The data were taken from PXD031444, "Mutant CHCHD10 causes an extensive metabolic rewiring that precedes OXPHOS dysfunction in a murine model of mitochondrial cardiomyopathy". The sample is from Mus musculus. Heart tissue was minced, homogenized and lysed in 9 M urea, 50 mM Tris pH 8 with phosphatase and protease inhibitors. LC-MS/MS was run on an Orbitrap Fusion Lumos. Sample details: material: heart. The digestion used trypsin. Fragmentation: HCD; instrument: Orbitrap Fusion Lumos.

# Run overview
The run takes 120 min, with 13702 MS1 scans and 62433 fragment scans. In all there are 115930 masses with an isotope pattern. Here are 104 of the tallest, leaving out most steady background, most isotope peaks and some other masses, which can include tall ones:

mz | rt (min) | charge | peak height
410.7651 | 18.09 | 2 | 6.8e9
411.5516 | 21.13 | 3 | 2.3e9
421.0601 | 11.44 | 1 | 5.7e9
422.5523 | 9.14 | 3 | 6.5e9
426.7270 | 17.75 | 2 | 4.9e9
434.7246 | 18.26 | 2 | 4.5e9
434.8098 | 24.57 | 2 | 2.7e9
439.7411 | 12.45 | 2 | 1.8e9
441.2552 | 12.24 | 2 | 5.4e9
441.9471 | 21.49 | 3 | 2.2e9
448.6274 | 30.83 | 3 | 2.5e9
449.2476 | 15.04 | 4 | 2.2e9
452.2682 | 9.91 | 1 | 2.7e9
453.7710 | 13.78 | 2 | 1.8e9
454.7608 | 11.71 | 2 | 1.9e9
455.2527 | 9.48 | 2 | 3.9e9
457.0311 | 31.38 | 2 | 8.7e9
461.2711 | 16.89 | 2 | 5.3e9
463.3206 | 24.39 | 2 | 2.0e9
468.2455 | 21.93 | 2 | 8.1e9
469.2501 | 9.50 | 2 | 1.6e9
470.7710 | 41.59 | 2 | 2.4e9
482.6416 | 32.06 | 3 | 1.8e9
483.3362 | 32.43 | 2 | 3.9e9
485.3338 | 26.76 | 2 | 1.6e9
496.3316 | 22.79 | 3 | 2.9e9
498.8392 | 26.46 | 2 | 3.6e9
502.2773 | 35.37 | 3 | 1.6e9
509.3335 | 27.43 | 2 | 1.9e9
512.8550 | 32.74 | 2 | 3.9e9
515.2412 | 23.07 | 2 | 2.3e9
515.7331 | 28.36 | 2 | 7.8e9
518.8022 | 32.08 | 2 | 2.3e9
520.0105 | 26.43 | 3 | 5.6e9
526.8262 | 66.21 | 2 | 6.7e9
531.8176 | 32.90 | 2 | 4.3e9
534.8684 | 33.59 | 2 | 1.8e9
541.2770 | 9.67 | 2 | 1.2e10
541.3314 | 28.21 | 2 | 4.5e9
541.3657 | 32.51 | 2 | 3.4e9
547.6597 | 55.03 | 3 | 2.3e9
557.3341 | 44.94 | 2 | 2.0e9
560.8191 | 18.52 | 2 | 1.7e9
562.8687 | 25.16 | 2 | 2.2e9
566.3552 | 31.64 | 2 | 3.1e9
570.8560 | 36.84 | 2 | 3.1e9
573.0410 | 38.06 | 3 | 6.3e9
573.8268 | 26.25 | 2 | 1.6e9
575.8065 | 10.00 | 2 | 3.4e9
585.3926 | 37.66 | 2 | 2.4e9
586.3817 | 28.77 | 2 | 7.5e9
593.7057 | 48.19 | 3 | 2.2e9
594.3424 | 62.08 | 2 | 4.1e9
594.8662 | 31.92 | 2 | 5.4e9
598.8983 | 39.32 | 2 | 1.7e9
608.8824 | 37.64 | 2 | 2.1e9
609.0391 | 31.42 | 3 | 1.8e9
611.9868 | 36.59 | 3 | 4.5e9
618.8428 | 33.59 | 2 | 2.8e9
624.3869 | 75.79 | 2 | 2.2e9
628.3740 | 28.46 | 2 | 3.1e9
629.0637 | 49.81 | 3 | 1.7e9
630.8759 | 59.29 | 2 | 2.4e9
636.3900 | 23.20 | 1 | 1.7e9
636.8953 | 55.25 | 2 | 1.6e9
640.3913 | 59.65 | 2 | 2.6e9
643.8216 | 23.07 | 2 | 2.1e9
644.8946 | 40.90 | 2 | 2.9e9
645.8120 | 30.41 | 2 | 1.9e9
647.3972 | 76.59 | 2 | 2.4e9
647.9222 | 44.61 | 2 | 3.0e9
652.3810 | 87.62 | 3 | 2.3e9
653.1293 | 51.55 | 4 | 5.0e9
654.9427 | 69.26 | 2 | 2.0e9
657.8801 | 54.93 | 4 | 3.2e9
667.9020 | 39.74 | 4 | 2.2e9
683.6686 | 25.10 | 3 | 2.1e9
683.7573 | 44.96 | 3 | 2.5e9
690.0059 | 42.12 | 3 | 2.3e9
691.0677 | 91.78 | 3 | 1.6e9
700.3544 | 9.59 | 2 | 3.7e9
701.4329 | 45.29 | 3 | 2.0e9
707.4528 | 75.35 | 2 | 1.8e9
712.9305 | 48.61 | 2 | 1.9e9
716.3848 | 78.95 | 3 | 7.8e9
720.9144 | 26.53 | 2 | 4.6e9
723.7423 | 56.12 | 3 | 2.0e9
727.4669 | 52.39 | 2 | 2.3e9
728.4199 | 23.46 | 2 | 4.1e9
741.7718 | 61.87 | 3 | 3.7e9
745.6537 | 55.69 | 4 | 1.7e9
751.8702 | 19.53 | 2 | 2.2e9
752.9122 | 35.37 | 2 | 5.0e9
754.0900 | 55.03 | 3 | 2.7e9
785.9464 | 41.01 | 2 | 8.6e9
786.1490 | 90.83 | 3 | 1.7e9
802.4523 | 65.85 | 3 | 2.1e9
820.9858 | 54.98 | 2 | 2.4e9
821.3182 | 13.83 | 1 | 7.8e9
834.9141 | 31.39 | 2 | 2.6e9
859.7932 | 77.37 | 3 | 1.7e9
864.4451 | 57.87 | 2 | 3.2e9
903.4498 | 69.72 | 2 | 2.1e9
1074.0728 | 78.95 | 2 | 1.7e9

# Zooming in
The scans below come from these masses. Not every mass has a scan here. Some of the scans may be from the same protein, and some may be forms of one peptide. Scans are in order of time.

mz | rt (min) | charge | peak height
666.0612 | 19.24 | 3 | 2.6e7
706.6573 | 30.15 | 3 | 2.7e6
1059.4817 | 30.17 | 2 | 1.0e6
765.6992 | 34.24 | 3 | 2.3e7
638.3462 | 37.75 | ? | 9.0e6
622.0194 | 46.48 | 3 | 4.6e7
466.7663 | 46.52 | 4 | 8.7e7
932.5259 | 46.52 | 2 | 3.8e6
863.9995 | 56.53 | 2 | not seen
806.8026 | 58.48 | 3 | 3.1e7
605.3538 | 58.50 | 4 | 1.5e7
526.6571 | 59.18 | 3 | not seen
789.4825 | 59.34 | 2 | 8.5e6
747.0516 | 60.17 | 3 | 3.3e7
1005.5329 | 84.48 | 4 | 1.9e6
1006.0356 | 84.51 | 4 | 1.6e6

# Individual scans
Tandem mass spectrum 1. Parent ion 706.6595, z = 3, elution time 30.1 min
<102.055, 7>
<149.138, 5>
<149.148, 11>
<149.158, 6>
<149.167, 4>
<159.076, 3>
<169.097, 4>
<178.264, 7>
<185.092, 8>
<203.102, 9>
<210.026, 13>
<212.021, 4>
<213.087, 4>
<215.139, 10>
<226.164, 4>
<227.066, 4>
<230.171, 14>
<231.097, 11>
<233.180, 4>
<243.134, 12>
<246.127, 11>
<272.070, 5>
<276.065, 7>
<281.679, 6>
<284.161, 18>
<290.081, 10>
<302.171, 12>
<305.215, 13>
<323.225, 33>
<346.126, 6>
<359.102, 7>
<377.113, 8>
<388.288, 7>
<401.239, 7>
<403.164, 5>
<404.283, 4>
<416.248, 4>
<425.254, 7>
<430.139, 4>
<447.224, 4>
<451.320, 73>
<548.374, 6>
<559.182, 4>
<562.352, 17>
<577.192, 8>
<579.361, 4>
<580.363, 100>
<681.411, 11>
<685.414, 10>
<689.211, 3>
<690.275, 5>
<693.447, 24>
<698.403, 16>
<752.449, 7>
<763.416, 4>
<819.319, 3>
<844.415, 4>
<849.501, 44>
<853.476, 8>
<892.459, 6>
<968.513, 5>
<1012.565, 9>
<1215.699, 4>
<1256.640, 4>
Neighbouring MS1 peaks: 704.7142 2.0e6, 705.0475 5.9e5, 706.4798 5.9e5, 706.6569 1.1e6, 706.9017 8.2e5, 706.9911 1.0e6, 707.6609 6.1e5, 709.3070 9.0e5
Match: IEC[Carbamidomethyl]ESAETTEDC[Carbamidomethyl]IEK[TMTpro]
ID confidence: 0.99
Not ruled out: nothing close
From: Serotransferrin (Tf, Q921I1)
Fragment matches: imm(E) = 102.06, a2 = 215.14, y1++ = 226.16, b2 = 243.13, y2-H2O++ = 281.68, intact tag = 305.22, internal TED = 346.13, internal C[Carbamidomethyl]ES-H2O = 359.10, internal C[Carbamidomethyl]ES = 377.11, b3 = 403.16, y1 = 451.32, y2-H2O = 562.35, y2 = 580.36, b6 = 690.28, y3 = 693.45, b7 = 819.32, y4 = 853.48, y5 = 968.51

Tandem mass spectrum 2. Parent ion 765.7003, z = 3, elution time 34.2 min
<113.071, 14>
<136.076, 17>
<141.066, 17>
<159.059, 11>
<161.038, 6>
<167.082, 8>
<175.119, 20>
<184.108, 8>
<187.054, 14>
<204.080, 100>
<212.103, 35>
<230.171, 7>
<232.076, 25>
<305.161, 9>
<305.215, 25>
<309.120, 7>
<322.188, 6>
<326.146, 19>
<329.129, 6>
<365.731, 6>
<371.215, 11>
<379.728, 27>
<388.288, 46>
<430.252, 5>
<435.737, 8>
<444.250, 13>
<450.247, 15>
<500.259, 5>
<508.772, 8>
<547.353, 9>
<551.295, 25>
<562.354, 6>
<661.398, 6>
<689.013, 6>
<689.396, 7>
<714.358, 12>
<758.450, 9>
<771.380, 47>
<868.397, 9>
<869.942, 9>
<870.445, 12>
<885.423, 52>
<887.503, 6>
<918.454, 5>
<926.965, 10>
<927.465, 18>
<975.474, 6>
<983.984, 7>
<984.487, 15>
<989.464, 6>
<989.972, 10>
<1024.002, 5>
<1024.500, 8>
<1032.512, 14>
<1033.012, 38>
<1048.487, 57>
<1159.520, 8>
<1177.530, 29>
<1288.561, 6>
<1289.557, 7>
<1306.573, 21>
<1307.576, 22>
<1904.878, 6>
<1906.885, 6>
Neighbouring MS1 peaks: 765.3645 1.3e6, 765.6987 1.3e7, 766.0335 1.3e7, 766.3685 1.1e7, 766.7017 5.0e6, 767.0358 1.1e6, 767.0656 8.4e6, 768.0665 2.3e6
Match: C[Carbamidomethyl]APNNK[TMTpro]EEYNGYTGAFR
ID confidence: 0.99
Not ruled out: nothing close
From: Serotransferrin (Tf, Q921I1)
Fragment matches: imm(Y) = 136.08, y1 = 175.12, internal PN-CO = 184.11, a2 = 204.08, internal PN = 212.10, b2 = 232.08, y2-NH3 = 305.16, intact tag = 305.22, y2 = 322.19, internal PNN = 326.15, b3 = 329.13, y4 = 450.25, internal NK[TMTpro] = 547.35, y5 = 551.30, internal K[TMTpro]E = 562.35, internal NNK[TMTpro] = 661.40, y6 = 714.36, internal PNNK[TMTpro] = 758.45, y7 = 771.38, y8-NH3 = 868.40, y12++ = 869.94, y12++ isotope = 870.45, y8 = 885.42, y13-NH3++ = 918.45, y13++ = 926.97, y13++ isotope = 927.47, y14-NH3++ = 975.47, y14++ = 983.98, y14++ isotope = 984.49, y15-NH3++ = 1024.00, y15-NH3++ isotope = 1024.50, y15++ = 1032.51, y9 = 1048.49, y10-H2O = 1159.52, y10 = 1177.53, y11-H2O = 1288.56, y11-NH3 = 1289.56, y11 = 1306.57, y11 isotope = 1307.58

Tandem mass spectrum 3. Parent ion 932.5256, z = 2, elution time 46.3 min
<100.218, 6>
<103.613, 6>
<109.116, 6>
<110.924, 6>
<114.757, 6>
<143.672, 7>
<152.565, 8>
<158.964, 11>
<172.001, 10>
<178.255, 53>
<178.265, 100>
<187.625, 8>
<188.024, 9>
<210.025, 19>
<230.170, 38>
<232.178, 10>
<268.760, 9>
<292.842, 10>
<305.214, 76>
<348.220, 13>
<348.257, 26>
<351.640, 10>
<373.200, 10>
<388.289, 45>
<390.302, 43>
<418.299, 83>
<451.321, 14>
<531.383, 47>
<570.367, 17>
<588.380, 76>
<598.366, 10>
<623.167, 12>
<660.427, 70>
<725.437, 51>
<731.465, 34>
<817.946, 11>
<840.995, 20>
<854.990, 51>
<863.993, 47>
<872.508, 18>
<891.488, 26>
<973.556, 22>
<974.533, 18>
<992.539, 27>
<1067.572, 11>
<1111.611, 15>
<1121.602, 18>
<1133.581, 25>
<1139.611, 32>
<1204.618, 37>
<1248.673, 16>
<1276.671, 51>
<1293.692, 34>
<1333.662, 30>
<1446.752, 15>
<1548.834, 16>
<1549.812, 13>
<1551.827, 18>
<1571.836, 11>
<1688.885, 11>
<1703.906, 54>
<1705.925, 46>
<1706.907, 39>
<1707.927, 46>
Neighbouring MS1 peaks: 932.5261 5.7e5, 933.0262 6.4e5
Match: [TMTpro]-LLEAC[Carbamidomethyl]TFHK[TMTpro]H
ID confidence: 0.99
Not ruled out: nothing close
From: Serotransferrin (Tf, Q921I1)
Fragment matches: intact tag = 305.21, a1 = 390.30, b1 = 418.30, b2 = 531.38, y2-H2O = 570.37, y2 = 588.38, b3 = 660.43, y3 = 725.44, b4 = 731.47, b9++ = 854.99, y4 = 872.51, b5 = 891.49, y5 = 973.56, b6-H2O = 974.53, b6 = 992.54, a7 = 1111.61, b7-H2O = 1121.60, y6 = 1133.58, b7 = 1139.61, y7 = 1204.62, a8 = 1248.67, b8 = 1276.67, y8 = 1333.66, y9 = 1446.75

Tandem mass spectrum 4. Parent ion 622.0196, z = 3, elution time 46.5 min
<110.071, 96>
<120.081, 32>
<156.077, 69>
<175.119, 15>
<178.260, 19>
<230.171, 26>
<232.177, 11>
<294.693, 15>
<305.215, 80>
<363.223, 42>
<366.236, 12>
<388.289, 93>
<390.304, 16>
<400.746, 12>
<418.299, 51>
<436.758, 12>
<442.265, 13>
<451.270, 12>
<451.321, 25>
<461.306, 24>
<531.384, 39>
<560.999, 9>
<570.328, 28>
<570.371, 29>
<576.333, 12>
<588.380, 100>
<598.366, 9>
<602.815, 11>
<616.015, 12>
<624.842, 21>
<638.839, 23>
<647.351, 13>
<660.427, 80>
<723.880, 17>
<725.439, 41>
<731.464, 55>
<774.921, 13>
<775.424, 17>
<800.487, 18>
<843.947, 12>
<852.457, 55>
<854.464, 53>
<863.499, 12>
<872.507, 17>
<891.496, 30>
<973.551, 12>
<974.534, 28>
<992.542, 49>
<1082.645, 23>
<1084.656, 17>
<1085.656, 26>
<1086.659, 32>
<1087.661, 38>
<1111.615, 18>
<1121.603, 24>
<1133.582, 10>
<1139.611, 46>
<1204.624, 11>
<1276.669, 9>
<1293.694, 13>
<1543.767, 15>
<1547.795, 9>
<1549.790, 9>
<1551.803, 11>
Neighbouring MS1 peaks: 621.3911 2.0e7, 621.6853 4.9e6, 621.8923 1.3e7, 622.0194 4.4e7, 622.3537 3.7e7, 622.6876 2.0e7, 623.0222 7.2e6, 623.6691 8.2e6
Same neutral mass as scan 3, in a different charge state and at about the same time. Recurring here: that scan's b7, b8, y2, y3, y4, y5, y6 and y7.
Match: [TMTpro]-LLEAC[Carbamidomethyl]TFHK[TMTpro]H
ID confidence: 0.99
Not ruled out: nothing close
From: Serotransferrin (Tf, Q921I1)
Fragment matches: imm(H) = 110.07, imm(F) = 120.08, y1 = 156.08, y2++ = 294.69, intact tag = 305.22, y3++ = 363.22, a1 = 390.30, b1 = 418.30, y4++ = 436.76, b2 = 531.38, y2-H2O = 570.37, y2 = 588.38, y7++ = 602.82, precursor-H2O+++ = 616.02, b8++ = 638.84, b3 = 660.43, y9++ = 723.88, y3 = 725.44, b4 = 731.46, a5 = 863.50, y4 = 872.51, b5 = 891.50, y5 = 973.55, b6-H2O = 974.53, b6 = 992.54, a7 = 1111.62, b7-H2O = 1121.60, y6 = 1133.58, b7 = 1139.61, y7 = 1204.62, b8 = 1276.67

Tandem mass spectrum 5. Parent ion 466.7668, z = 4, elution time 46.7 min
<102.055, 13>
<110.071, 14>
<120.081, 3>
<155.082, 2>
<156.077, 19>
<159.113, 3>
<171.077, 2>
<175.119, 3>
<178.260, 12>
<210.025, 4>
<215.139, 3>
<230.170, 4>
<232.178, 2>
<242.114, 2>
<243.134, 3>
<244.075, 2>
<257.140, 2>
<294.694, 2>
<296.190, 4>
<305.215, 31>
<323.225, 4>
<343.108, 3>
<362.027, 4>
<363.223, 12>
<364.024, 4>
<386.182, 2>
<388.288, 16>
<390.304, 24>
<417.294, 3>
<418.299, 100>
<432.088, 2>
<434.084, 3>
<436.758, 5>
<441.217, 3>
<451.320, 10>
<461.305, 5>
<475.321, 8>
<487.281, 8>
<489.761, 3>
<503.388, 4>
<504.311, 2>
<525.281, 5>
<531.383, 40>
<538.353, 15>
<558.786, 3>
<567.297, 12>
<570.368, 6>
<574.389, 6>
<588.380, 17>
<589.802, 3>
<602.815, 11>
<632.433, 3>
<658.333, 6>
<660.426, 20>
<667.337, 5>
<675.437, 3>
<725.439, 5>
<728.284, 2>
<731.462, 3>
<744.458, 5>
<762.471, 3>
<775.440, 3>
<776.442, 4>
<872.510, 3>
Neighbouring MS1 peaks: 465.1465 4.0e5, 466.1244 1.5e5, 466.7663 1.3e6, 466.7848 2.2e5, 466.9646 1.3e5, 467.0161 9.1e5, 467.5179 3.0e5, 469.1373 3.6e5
The same neutral mass as scan 4, at another charge and at about the same time. The peaks in common include that scan's y1, y2, y2++, y3, y3++, y4, y4++ and y7++.
Match: [TMTpro]-LLEAC[Carbamidomethyl]TFHK[TMTpro]H
ID confidence: 0.99
Not ruled out: nothing close
From: Serotransferrin (Tf, Q921I1)
Fragment matches: imm(E) = 102.06, imm(H) = 110.07, imm(F) = 120.08, y1 = 156.08, internal LE-CO = 215.14, internal LE = 243.13, y2++ = 294.69, intact tag = 305.22, y3++ = 363.22, internal TFH = 386.18, a1 = 390.30, b1 = 418.30, y4++ = 436.76, y5++ = 487.28, a2 = 503.39, b2 = 531.38, y6-NH3++ = 558.79, y6++ = 567.30, y2-H2O = 570.37, y2 = 588.38, y7++ = 602.82, a3 = 632.43, y8-H2O++ = 658.33, b3 = 660.43, y8++ = 667.34, y3 = 725.44, b4 = 731.46, y4 = 872.51

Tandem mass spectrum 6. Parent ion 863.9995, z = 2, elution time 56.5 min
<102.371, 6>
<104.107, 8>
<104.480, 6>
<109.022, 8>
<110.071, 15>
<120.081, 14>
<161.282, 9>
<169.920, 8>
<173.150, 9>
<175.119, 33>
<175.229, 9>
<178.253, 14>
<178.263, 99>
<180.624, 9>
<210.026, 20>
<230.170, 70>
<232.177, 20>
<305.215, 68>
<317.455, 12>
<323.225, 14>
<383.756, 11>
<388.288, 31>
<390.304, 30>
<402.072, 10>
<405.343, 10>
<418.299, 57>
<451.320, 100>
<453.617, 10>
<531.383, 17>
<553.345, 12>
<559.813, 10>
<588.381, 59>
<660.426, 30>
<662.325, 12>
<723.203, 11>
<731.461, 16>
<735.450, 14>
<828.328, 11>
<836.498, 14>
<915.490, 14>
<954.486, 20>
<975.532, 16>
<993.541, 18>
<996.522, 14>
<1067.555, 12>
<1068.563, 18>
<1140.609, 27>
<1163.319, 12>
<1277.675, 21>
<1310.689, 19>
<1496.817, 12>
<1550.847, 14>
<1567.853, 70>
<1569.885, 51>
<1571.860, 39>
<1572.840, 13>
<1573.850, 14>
Against scan 3, this peptide measures about 137.05 Da lighter. Shared peaks include that scan's b1, b2, b3 and b4. Shifted by that mass: scan 3's y2 to 451.32 (y1 here), y3 to 588.38 (y2 here), y4 to 735.45 (y3 here), y5 to 836.50 (y4 here), y6 to 996.52 (y5 here).
Match: [TMTpro]-LLEAC[Carbamidomethyl]TFHK[TMTpro]
ID confidence: 0.99
Not ruled out: nothing close
From: Serotransferrin (Tf, Q921I1)
Fragment matches: imm(H) = 110.07, imm(F) = 120.08, intact tag = 305.22, a1 = 390.30, b1 = 418.30, y1 = 451.32, b2 = 531.38, y2 = 588.38, b3 = 660.43, b4 = 731.46, y3 = 735.45, y4 = 836.50, y5 = 996.52, y6 = 1067.56

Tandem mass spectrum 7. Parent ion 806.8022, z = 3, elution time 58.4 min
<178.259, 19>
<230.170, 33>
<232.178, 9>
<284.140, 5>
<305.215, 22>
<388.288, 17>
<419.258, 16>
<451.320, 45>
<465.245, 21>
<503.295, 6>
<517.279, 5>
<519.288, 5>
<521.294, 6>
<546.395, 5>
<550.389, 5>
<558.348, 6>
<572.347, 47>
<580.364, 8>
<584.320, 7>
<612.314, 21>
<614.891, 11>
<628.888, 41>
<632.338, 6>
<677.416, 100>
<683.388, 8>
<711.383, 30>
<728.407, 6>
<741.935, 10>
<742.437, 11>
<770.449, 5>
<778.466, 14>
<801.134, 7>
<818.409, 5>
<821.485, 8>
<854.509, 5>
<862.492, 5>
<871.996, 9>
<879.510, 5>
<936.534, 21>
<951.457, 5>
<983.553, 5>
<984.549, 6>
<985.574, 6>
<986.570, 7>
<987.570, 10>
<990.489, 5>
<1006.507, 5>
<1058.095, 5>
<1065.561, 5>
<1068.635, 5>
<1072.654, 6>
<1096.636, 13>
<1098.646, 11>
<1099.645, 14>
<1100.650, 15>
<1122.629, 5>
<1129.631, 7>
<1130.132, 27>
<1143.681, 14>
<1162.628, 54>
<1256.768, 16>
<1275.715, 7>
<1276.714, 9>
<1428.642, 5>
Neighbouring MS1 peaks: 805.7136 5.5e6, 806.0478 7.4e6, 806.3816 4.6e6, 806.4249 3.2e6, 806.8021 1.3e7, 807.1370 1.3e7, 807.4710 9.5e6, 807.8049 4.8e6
Match: [TMTpro]-C[Carbamidomethyl]FVK[TMTpro]LPEGTTPEK[TMTpro]
ID confidence: 0.99
Not ruled out: nothing close
From: Serotransferrin (Tf, Q921I1)
Fragment matches: intact tag = 305.22, y1 = 451.32, b1 = 465.25, internal K[TMTpro]L = 546.40, b4++ = 572.35, y2 = 580.36, a2 = 584.32, b2 = 612.31, b5++ = 628.89, y3 = 677.42, a3 = 683.39, b3 = 711.38, b7++ = 741.94, b7++ isotope = 742.44, b8++ = 770.45, y4 = 778.47, precursor-NH3+++ = 801.13, y10++ = 854.51, y5-NH3 = 862.49, y5 = 879.51, y6 = 936.53, b12++ = 984.55, b4 = 1143.68, y8 = 1162.63, b5 = 1256.77, y9 = 1275.72, y9 isotope = 1276.71

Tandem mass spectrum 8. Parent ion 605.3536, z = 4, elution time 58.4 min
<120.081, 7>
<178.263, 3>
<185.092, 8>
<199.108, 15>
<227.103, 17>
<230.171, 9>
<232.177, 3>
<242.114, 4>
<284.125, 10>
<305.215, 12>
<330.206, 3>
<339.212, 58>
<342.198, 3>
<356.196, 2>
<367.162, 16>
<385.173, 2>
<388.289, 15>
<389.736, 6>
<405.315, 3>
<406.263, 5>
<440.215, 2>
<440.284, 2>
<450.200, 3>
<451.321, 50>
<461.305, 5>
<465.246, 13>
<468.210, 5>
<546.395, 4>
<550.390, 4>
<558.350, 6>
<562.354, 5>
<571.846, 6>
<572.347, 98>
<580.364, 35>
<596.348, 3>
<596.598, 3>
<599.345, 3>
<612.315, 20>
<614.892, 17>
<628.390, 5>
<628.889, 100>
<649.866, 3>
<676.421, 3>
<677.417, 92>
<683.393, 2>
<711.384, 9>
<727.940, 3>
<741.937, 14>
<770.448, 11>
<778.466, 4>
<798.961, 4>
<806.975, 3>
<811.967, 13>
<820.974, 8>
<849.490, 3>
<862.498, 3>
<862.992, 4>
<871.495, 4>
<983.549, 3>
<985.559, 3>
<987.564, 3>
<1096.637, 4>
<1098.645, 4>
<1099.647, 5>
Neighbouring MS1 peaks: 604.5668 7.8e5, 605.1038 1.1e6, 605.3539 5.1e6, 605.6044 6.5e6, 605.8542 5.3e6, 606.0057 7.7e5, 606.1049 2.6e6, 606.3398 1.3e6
Same neutral mass as scan 7, at another charge and at about the same time. Recurring here: that scan's b4++, b5++, b7++, b8++, y1, y2, y3 and y4.
Match: [TMTpro]-C[Carbamidomethyl]FVK[TMTpro]LPEGTTPEK[TMTpro]
ID confidence: 0.99
Not ruled out: nothing close
From: Serotransferrin (Tf, Q921I1)
Fragment matches: imm(F) = 120.08, internal TP = 199.11, internal PE = 227.10, internal PEG = 284.13, intact tag = 305.22, y3-H2O++ = 330.21, y3++ = 339.21, internal PEGT = 385.17, y4++ = 389.74, y1 = 451.32, b1 = 465.25, internal K[TMTpro]L = 546.40, y2-H2O = 562.35, b4++ = 572.35, y2 = 580.36, b2 = 612.32, b5++ = 628.89, y3 = 677.42, a3 = 683.39, b3 = 711.38, b7++ = 741.94, b8++ = 770.45, y4 = 778.47, b9-H2O++ = 811.97, b9++ = 820.97, b10++ = 871.50

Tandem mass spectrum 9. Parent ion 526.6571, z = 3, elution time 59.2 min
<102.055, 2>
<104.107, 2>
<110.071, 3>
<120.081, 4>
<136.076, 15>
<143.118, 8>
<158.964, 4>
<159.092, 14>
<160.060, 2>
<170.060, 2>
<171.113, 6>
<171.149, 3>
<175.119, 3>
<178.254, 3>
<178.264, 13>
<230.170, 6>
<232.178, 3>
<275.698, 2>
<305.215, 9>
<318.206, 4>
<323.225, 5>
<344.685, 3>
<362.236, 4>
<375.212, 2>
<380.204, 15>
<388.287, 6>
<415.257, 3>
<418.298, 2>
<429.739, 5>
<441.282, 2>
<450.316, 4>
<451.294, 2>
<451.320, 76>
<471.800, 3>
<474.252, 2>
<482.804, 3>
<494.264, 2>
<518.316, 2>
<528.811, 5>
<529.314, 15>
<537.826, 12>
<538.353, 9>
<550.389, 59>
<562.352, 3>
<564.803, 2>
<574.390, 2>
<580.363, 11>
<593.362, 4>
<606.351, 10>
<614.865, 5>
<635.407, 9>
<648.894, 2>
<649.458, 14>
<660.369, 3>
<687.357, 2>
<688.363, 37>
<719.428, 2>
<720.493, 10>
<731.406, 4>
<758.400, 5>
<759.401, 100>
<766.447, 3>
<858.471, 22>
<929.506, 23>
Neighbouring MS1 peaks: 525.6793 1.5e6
Match: [TMTpro]-GYYAVAVVK[TMTpro]
ID confidence: 0.99
Not ruled out: nothing close
From: Serotransferrin (Tf, Q921I1)
Fragment matches: imm(Y) = 136.08, internal AV-CO = 143.12, internal AV = 171.11, y2++ = 275.70, intact tag = 305.22, b1 = 362.24, y1 = 451.32, y2 = 550.39, y3 = 649.46, a3 = 660.37, b3 = 688.36, y4 = 720.49, a4 = 731.41, b4 = 759.40, b5 = 858.47, b6 = 929.51

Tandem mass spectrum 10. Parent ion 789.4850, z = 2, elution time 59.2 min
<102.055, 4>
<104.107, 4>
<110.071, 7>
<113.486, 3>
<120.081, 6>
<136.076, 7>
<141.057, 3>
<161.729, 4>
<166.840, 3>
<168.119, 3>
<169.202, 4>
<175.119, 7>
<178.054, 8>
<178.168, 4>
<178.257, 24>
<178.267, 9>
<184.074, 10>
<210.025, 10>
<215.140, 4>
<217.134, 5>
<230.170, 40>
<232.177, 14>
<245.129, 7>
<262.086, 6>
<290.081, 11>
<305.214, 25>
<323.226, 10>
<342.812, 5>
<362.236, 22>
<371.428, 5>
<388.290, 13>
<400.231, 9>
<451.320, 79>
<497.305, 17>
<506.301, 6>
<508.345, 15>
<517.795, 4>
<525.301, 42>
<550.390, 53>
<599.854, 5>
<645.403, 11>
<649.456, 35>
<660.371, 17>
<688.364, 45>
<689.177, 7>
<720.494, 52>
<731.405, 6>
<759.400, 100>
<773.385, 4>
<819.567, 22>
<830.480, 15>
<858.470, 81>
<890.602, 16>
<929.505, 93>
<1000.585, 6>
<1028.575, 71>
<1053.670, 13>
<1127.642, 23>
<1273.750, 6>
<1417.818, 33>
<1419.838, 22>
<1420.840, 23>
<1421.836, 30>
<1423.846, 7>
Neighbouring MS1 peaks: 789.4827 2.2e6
The same neutral mass as scan 9, at another charge and at about the same time. The peaks in common include that scan's b3, b4, b5, b6, y1, y2, y3 and y4.
Match: [TMTpro]-GYYAVAVVK[TMTpro]
ID confidence: 0.99
Not ruled out: nothing close
From: Serotransferrin (Tf, Q921I1)
Fragment matches: imm(Y) = 136.08, intact tag = 305.21, b1 = 362.24, y1 = 451.32, a2 = 497.31, b2 = 525.30, y2 = 550.39, y3 = 649.46, a3 = 660.37, b3 = 688.36, y4 = 720.49, a4 = 731.41, b4 = 759.40, y5 = 819.57, b5 = 858.47, y6 = 890.60, b6 = 929.51, a7 = 1000.59, b7 = 1028.58, y7 = 1053.67, b8 = 1127.64

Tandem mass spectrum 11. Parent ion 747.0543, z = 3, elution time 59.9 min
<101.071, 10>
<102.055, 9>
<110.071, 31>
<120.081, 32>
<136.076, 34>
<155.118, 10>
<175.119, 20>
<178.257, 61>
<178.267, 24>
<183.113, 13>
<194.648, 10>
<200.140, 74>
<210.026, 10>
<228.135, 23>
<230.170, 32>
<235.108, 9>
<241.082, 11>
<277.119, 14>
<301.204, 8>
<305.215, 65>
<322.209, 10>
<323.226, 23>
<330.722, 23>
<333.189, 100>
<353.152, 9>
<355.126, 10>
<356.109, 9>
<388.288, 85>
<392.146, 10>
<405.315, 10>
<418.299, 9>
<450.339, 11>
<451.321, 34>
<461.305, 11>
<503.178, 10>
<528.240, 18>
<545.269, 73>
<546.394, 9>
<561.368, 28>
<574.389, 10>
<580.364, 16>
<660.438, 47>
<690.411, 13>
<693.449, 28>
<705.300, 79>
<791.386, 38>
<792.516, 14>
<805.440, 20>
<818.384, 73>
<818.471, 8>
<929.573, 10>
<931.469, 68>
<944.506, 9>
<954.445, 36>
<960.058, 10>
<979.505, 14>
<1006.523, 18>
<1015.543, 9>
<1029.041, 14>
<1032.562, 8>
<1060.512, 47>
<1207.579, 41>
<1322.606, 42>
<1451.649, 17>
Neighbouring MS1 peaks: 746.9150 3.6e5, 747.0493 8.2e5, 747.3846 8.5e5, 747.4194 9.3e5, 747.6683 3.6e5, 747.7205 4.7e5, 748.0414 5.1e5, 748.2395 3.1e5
Match: NLK[TMTpro]QEDFELLC[Carbamidomethyl]PDGTR
ID confidence: 0.99
Not ruled out: nothing close
From: Serotransferrin (Tf, Q921I1)
Fragment matches: imm(Q) = 101.07, imm(E) = 102.06, imm(F) = 120.08, y1 = 175.12, a2 = 200.14, b2 = 228.14, internal FE = 277.12, intact tag = 305.22, b3-NH3++ = 322.21, b3++ = 330.72, y3 = 333.19, y6++ = 353.15, internal EDF = 392.15, y5-NH3 = 528.24, y5 = 545.27, internal LK[TMTpro] = 546.39, internal K[TMTpro]Q = 561.37, b3 = 660.44, internal K[TMTpro]QE = 690.41, y6 = 705.30, internal K[TMTpro]QED = 805.44, y7 = 818.38, y8 = 931.47, b6-NH3 = 1015.54, b6 = 1032.56, y9 = 1060.51, y10 = 1207.58, y11 = 1322.61, y12 = 1451.65

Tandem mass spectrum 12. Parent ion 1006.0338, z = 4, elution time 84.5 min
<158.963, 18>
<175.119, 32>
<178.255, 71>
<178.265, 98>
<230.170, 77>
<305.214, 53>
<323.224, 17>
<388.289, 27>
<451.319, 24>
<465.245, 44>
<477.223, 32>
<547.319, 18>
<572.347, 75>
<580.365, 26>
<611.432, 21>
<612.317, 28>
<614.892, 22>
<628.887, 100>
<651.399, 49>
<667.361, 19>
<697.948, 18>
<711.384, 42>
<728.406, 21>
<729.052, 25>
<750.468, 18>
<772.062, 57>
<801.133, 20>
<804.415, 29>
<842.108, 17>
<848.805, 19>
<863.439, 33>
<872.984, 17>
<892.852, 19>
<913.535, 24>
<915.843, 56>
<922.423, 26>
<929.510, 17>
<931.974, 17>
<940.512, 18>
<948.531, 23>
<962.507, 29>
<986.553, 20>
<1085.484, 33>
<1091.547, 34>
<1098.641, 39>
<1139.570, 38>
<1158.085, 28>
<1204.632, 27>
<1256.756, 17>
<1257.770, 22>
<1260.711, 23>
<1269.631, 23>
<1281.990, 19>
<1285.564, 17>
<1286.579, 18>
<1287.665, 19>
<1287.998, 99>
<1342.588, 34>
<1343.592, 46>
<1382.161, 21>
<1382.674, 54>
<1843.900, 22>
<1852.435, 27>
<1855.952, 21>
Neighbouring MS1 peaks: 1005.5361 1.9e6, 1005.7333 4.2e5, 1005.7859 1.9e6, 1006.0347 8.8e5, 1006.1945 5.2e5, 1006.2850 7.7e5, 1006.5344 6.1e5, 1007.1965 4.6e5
Match: [TMTpro]-C[Carbamidomethyl]FVK[TMTpro]LPEGTTPEK[TMTpro]YLGAEYMQSVGNMR picked at isotope +3
ID confidence: 0.90
Not ruled out: nothing close
From: Serotransferrin (Tf, Q921I1)
Fragment matches: y1 = 175.12, intact tag = 305.21, b1 = 465.25, y4 = 477.22, b4++ = 572.35, b2 = 612.32, b5++ = 628.89, b3 = 711.38, b15+++ = 892.85, y8 = 922.42, y9 = 1085.48, b5 = 1256.76, b5 isotope = 1257.77, b26+++ = 1281.99, y11 = 1285.56, y12 = 1342.59, y12 isotope = 1343.59

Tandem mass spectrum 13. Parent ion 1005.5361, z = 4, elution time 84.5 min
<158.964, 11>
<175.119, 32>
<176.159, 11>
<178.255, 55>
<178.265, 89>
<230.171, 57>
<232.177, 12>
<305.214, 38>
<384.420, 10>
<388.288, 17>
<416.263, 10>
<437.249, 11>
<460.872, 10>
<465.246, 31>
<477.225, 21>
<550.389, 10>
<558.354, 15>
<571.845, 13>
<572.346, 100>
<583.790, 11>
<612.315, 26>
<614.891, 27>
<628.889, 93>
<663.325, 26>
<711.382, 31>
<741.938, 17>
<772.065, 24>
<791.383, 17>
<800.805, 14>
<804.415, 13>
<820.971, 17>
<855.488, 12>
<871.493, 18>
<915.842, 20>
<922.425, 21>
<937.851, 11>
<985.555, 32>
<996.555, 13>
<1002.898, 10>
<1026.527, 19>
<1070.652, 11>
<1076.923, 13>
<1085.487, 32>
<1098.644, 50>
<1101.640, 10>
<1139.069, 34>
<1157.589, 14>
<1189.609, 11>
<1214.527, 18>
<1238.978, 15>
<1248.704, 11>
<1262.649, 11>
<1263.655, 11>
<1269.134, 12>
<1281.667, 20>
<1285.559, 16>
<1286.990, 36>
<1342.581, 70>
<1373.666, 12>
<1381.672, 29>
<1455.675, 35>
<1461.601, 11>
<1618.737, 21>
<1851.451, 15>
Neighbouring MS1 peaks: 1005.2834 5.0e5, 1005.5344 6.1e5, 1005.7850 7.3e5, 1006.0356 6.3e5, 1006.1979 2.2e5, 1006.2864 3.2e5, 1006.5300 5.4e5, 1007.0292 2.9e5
Match: [TMTpro]-C[Carbamidomethyl]FVK[TMTpro]LPEGTTPEK[TMTpro]YLGAEYMQSVGNMR picked at isotope +1
ID confidence: 0.99
Not ruled out: nothing close
From: Serotransferrin (Tf, Q921I1)
Fragment matches: y1 = 175.12, intact tag = 305.21, a1 = 437.25, b1 = 465.25, y4 = 477.23, b4++ = 572.35, b2 = 612.32, b5++ = 628.89, y6 = 663.33, b3 = 711.38, b7++ = 741.94, y7 = 791.38, b13+++ = 800.81, b9++ = 820.97, b10++ = 871.49, y8 = 922.43, y9 = 1085.49, y17++ = 1139.07, y10 = 1214.53, y11 = 1285.56, y12 = 1342.58, y22++ = 1381.67, y13 = 1455.68, y14 = 1618.74

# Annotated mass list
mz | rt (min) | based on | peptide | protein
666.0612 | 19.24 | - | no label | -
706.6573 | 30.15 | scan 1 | IEC[Carbamidomethyl]ESAETTEDC[Carbamidomethyl]IEK[TMTpro] | Tf
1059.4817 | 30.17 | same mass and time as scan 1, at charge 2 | IEC[Carbamidomethyl]ESAETTEDC[Carbamidomethyl]IEK[TMTpro] | Tf
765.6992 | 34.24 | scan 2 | C[Carbamidomethyl]APNNK[TMTpro]EEYNGYTGAFR | Tf
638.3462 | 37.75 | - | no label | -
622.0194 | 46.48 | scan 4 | [TMTpro]-LLEAC[Carbamidomethyl]TFHK[TMTpro]H | Tf
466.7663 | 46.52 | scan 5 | [TMTpro]-LLEAC[Carbamidomethyl]TFHK[TMTpro]H | Tf
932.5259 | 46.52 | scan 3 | [TMTpro]-LLEAC[Carbamidomethyl]TFHK[TMTpro]H | Tf
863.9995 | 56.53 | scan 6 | [TMTpro]-LLEAC[Carbamidomethyl]TFHK[TMTpro] | Tf
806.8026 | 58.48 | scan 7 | [TMTpro]-C[Carbamidomethyl]FVK[TMTpro]LPEGTTPEK[TMTpro] | Tf
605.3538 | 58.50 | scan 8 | [TMTpro]-C[Carbamidomethyl]FVK[TMTpro]LPEGTTPEK[TMTpro] | Tf
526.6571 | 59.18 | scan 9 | [TMTpro]-GYYAVAVVK[TMTpro] | Tf
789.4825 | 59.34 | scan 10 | [TMTpro]-GYYAVAVVK[TMTpro] | Tf
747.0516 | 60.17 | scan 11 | NLK[TMTpro]QEDFELLC[Carbamidomethyl]PDGTR | Tf
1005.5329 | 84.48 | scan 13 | [TMTpro]-C[Carbamidomethyl]FVK[TMTpro]LPEGTTPEK[TMTpro]YLGAEYMQSVGNMR picked at isotope +1 | Tf
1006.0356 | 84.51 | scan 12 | [TMTpro]-C[Carbamidomethyl]FVK[TMTpro]LPEGTTPEK[TMTpro]YLGAEYMQSVGNMR picked at isotope +3 | Tf

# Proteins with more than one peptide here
- Scans 1, 2, 3, 4, 5, 6, 7, 8, 9, 10, 11, 12 and 13: 8 peptides of Serotransferrin (Tf, Q921I1). These scans cover residues 384-398, 447-455, 526-542, 573-588, 655-681 and 688-697 of its 697 residues.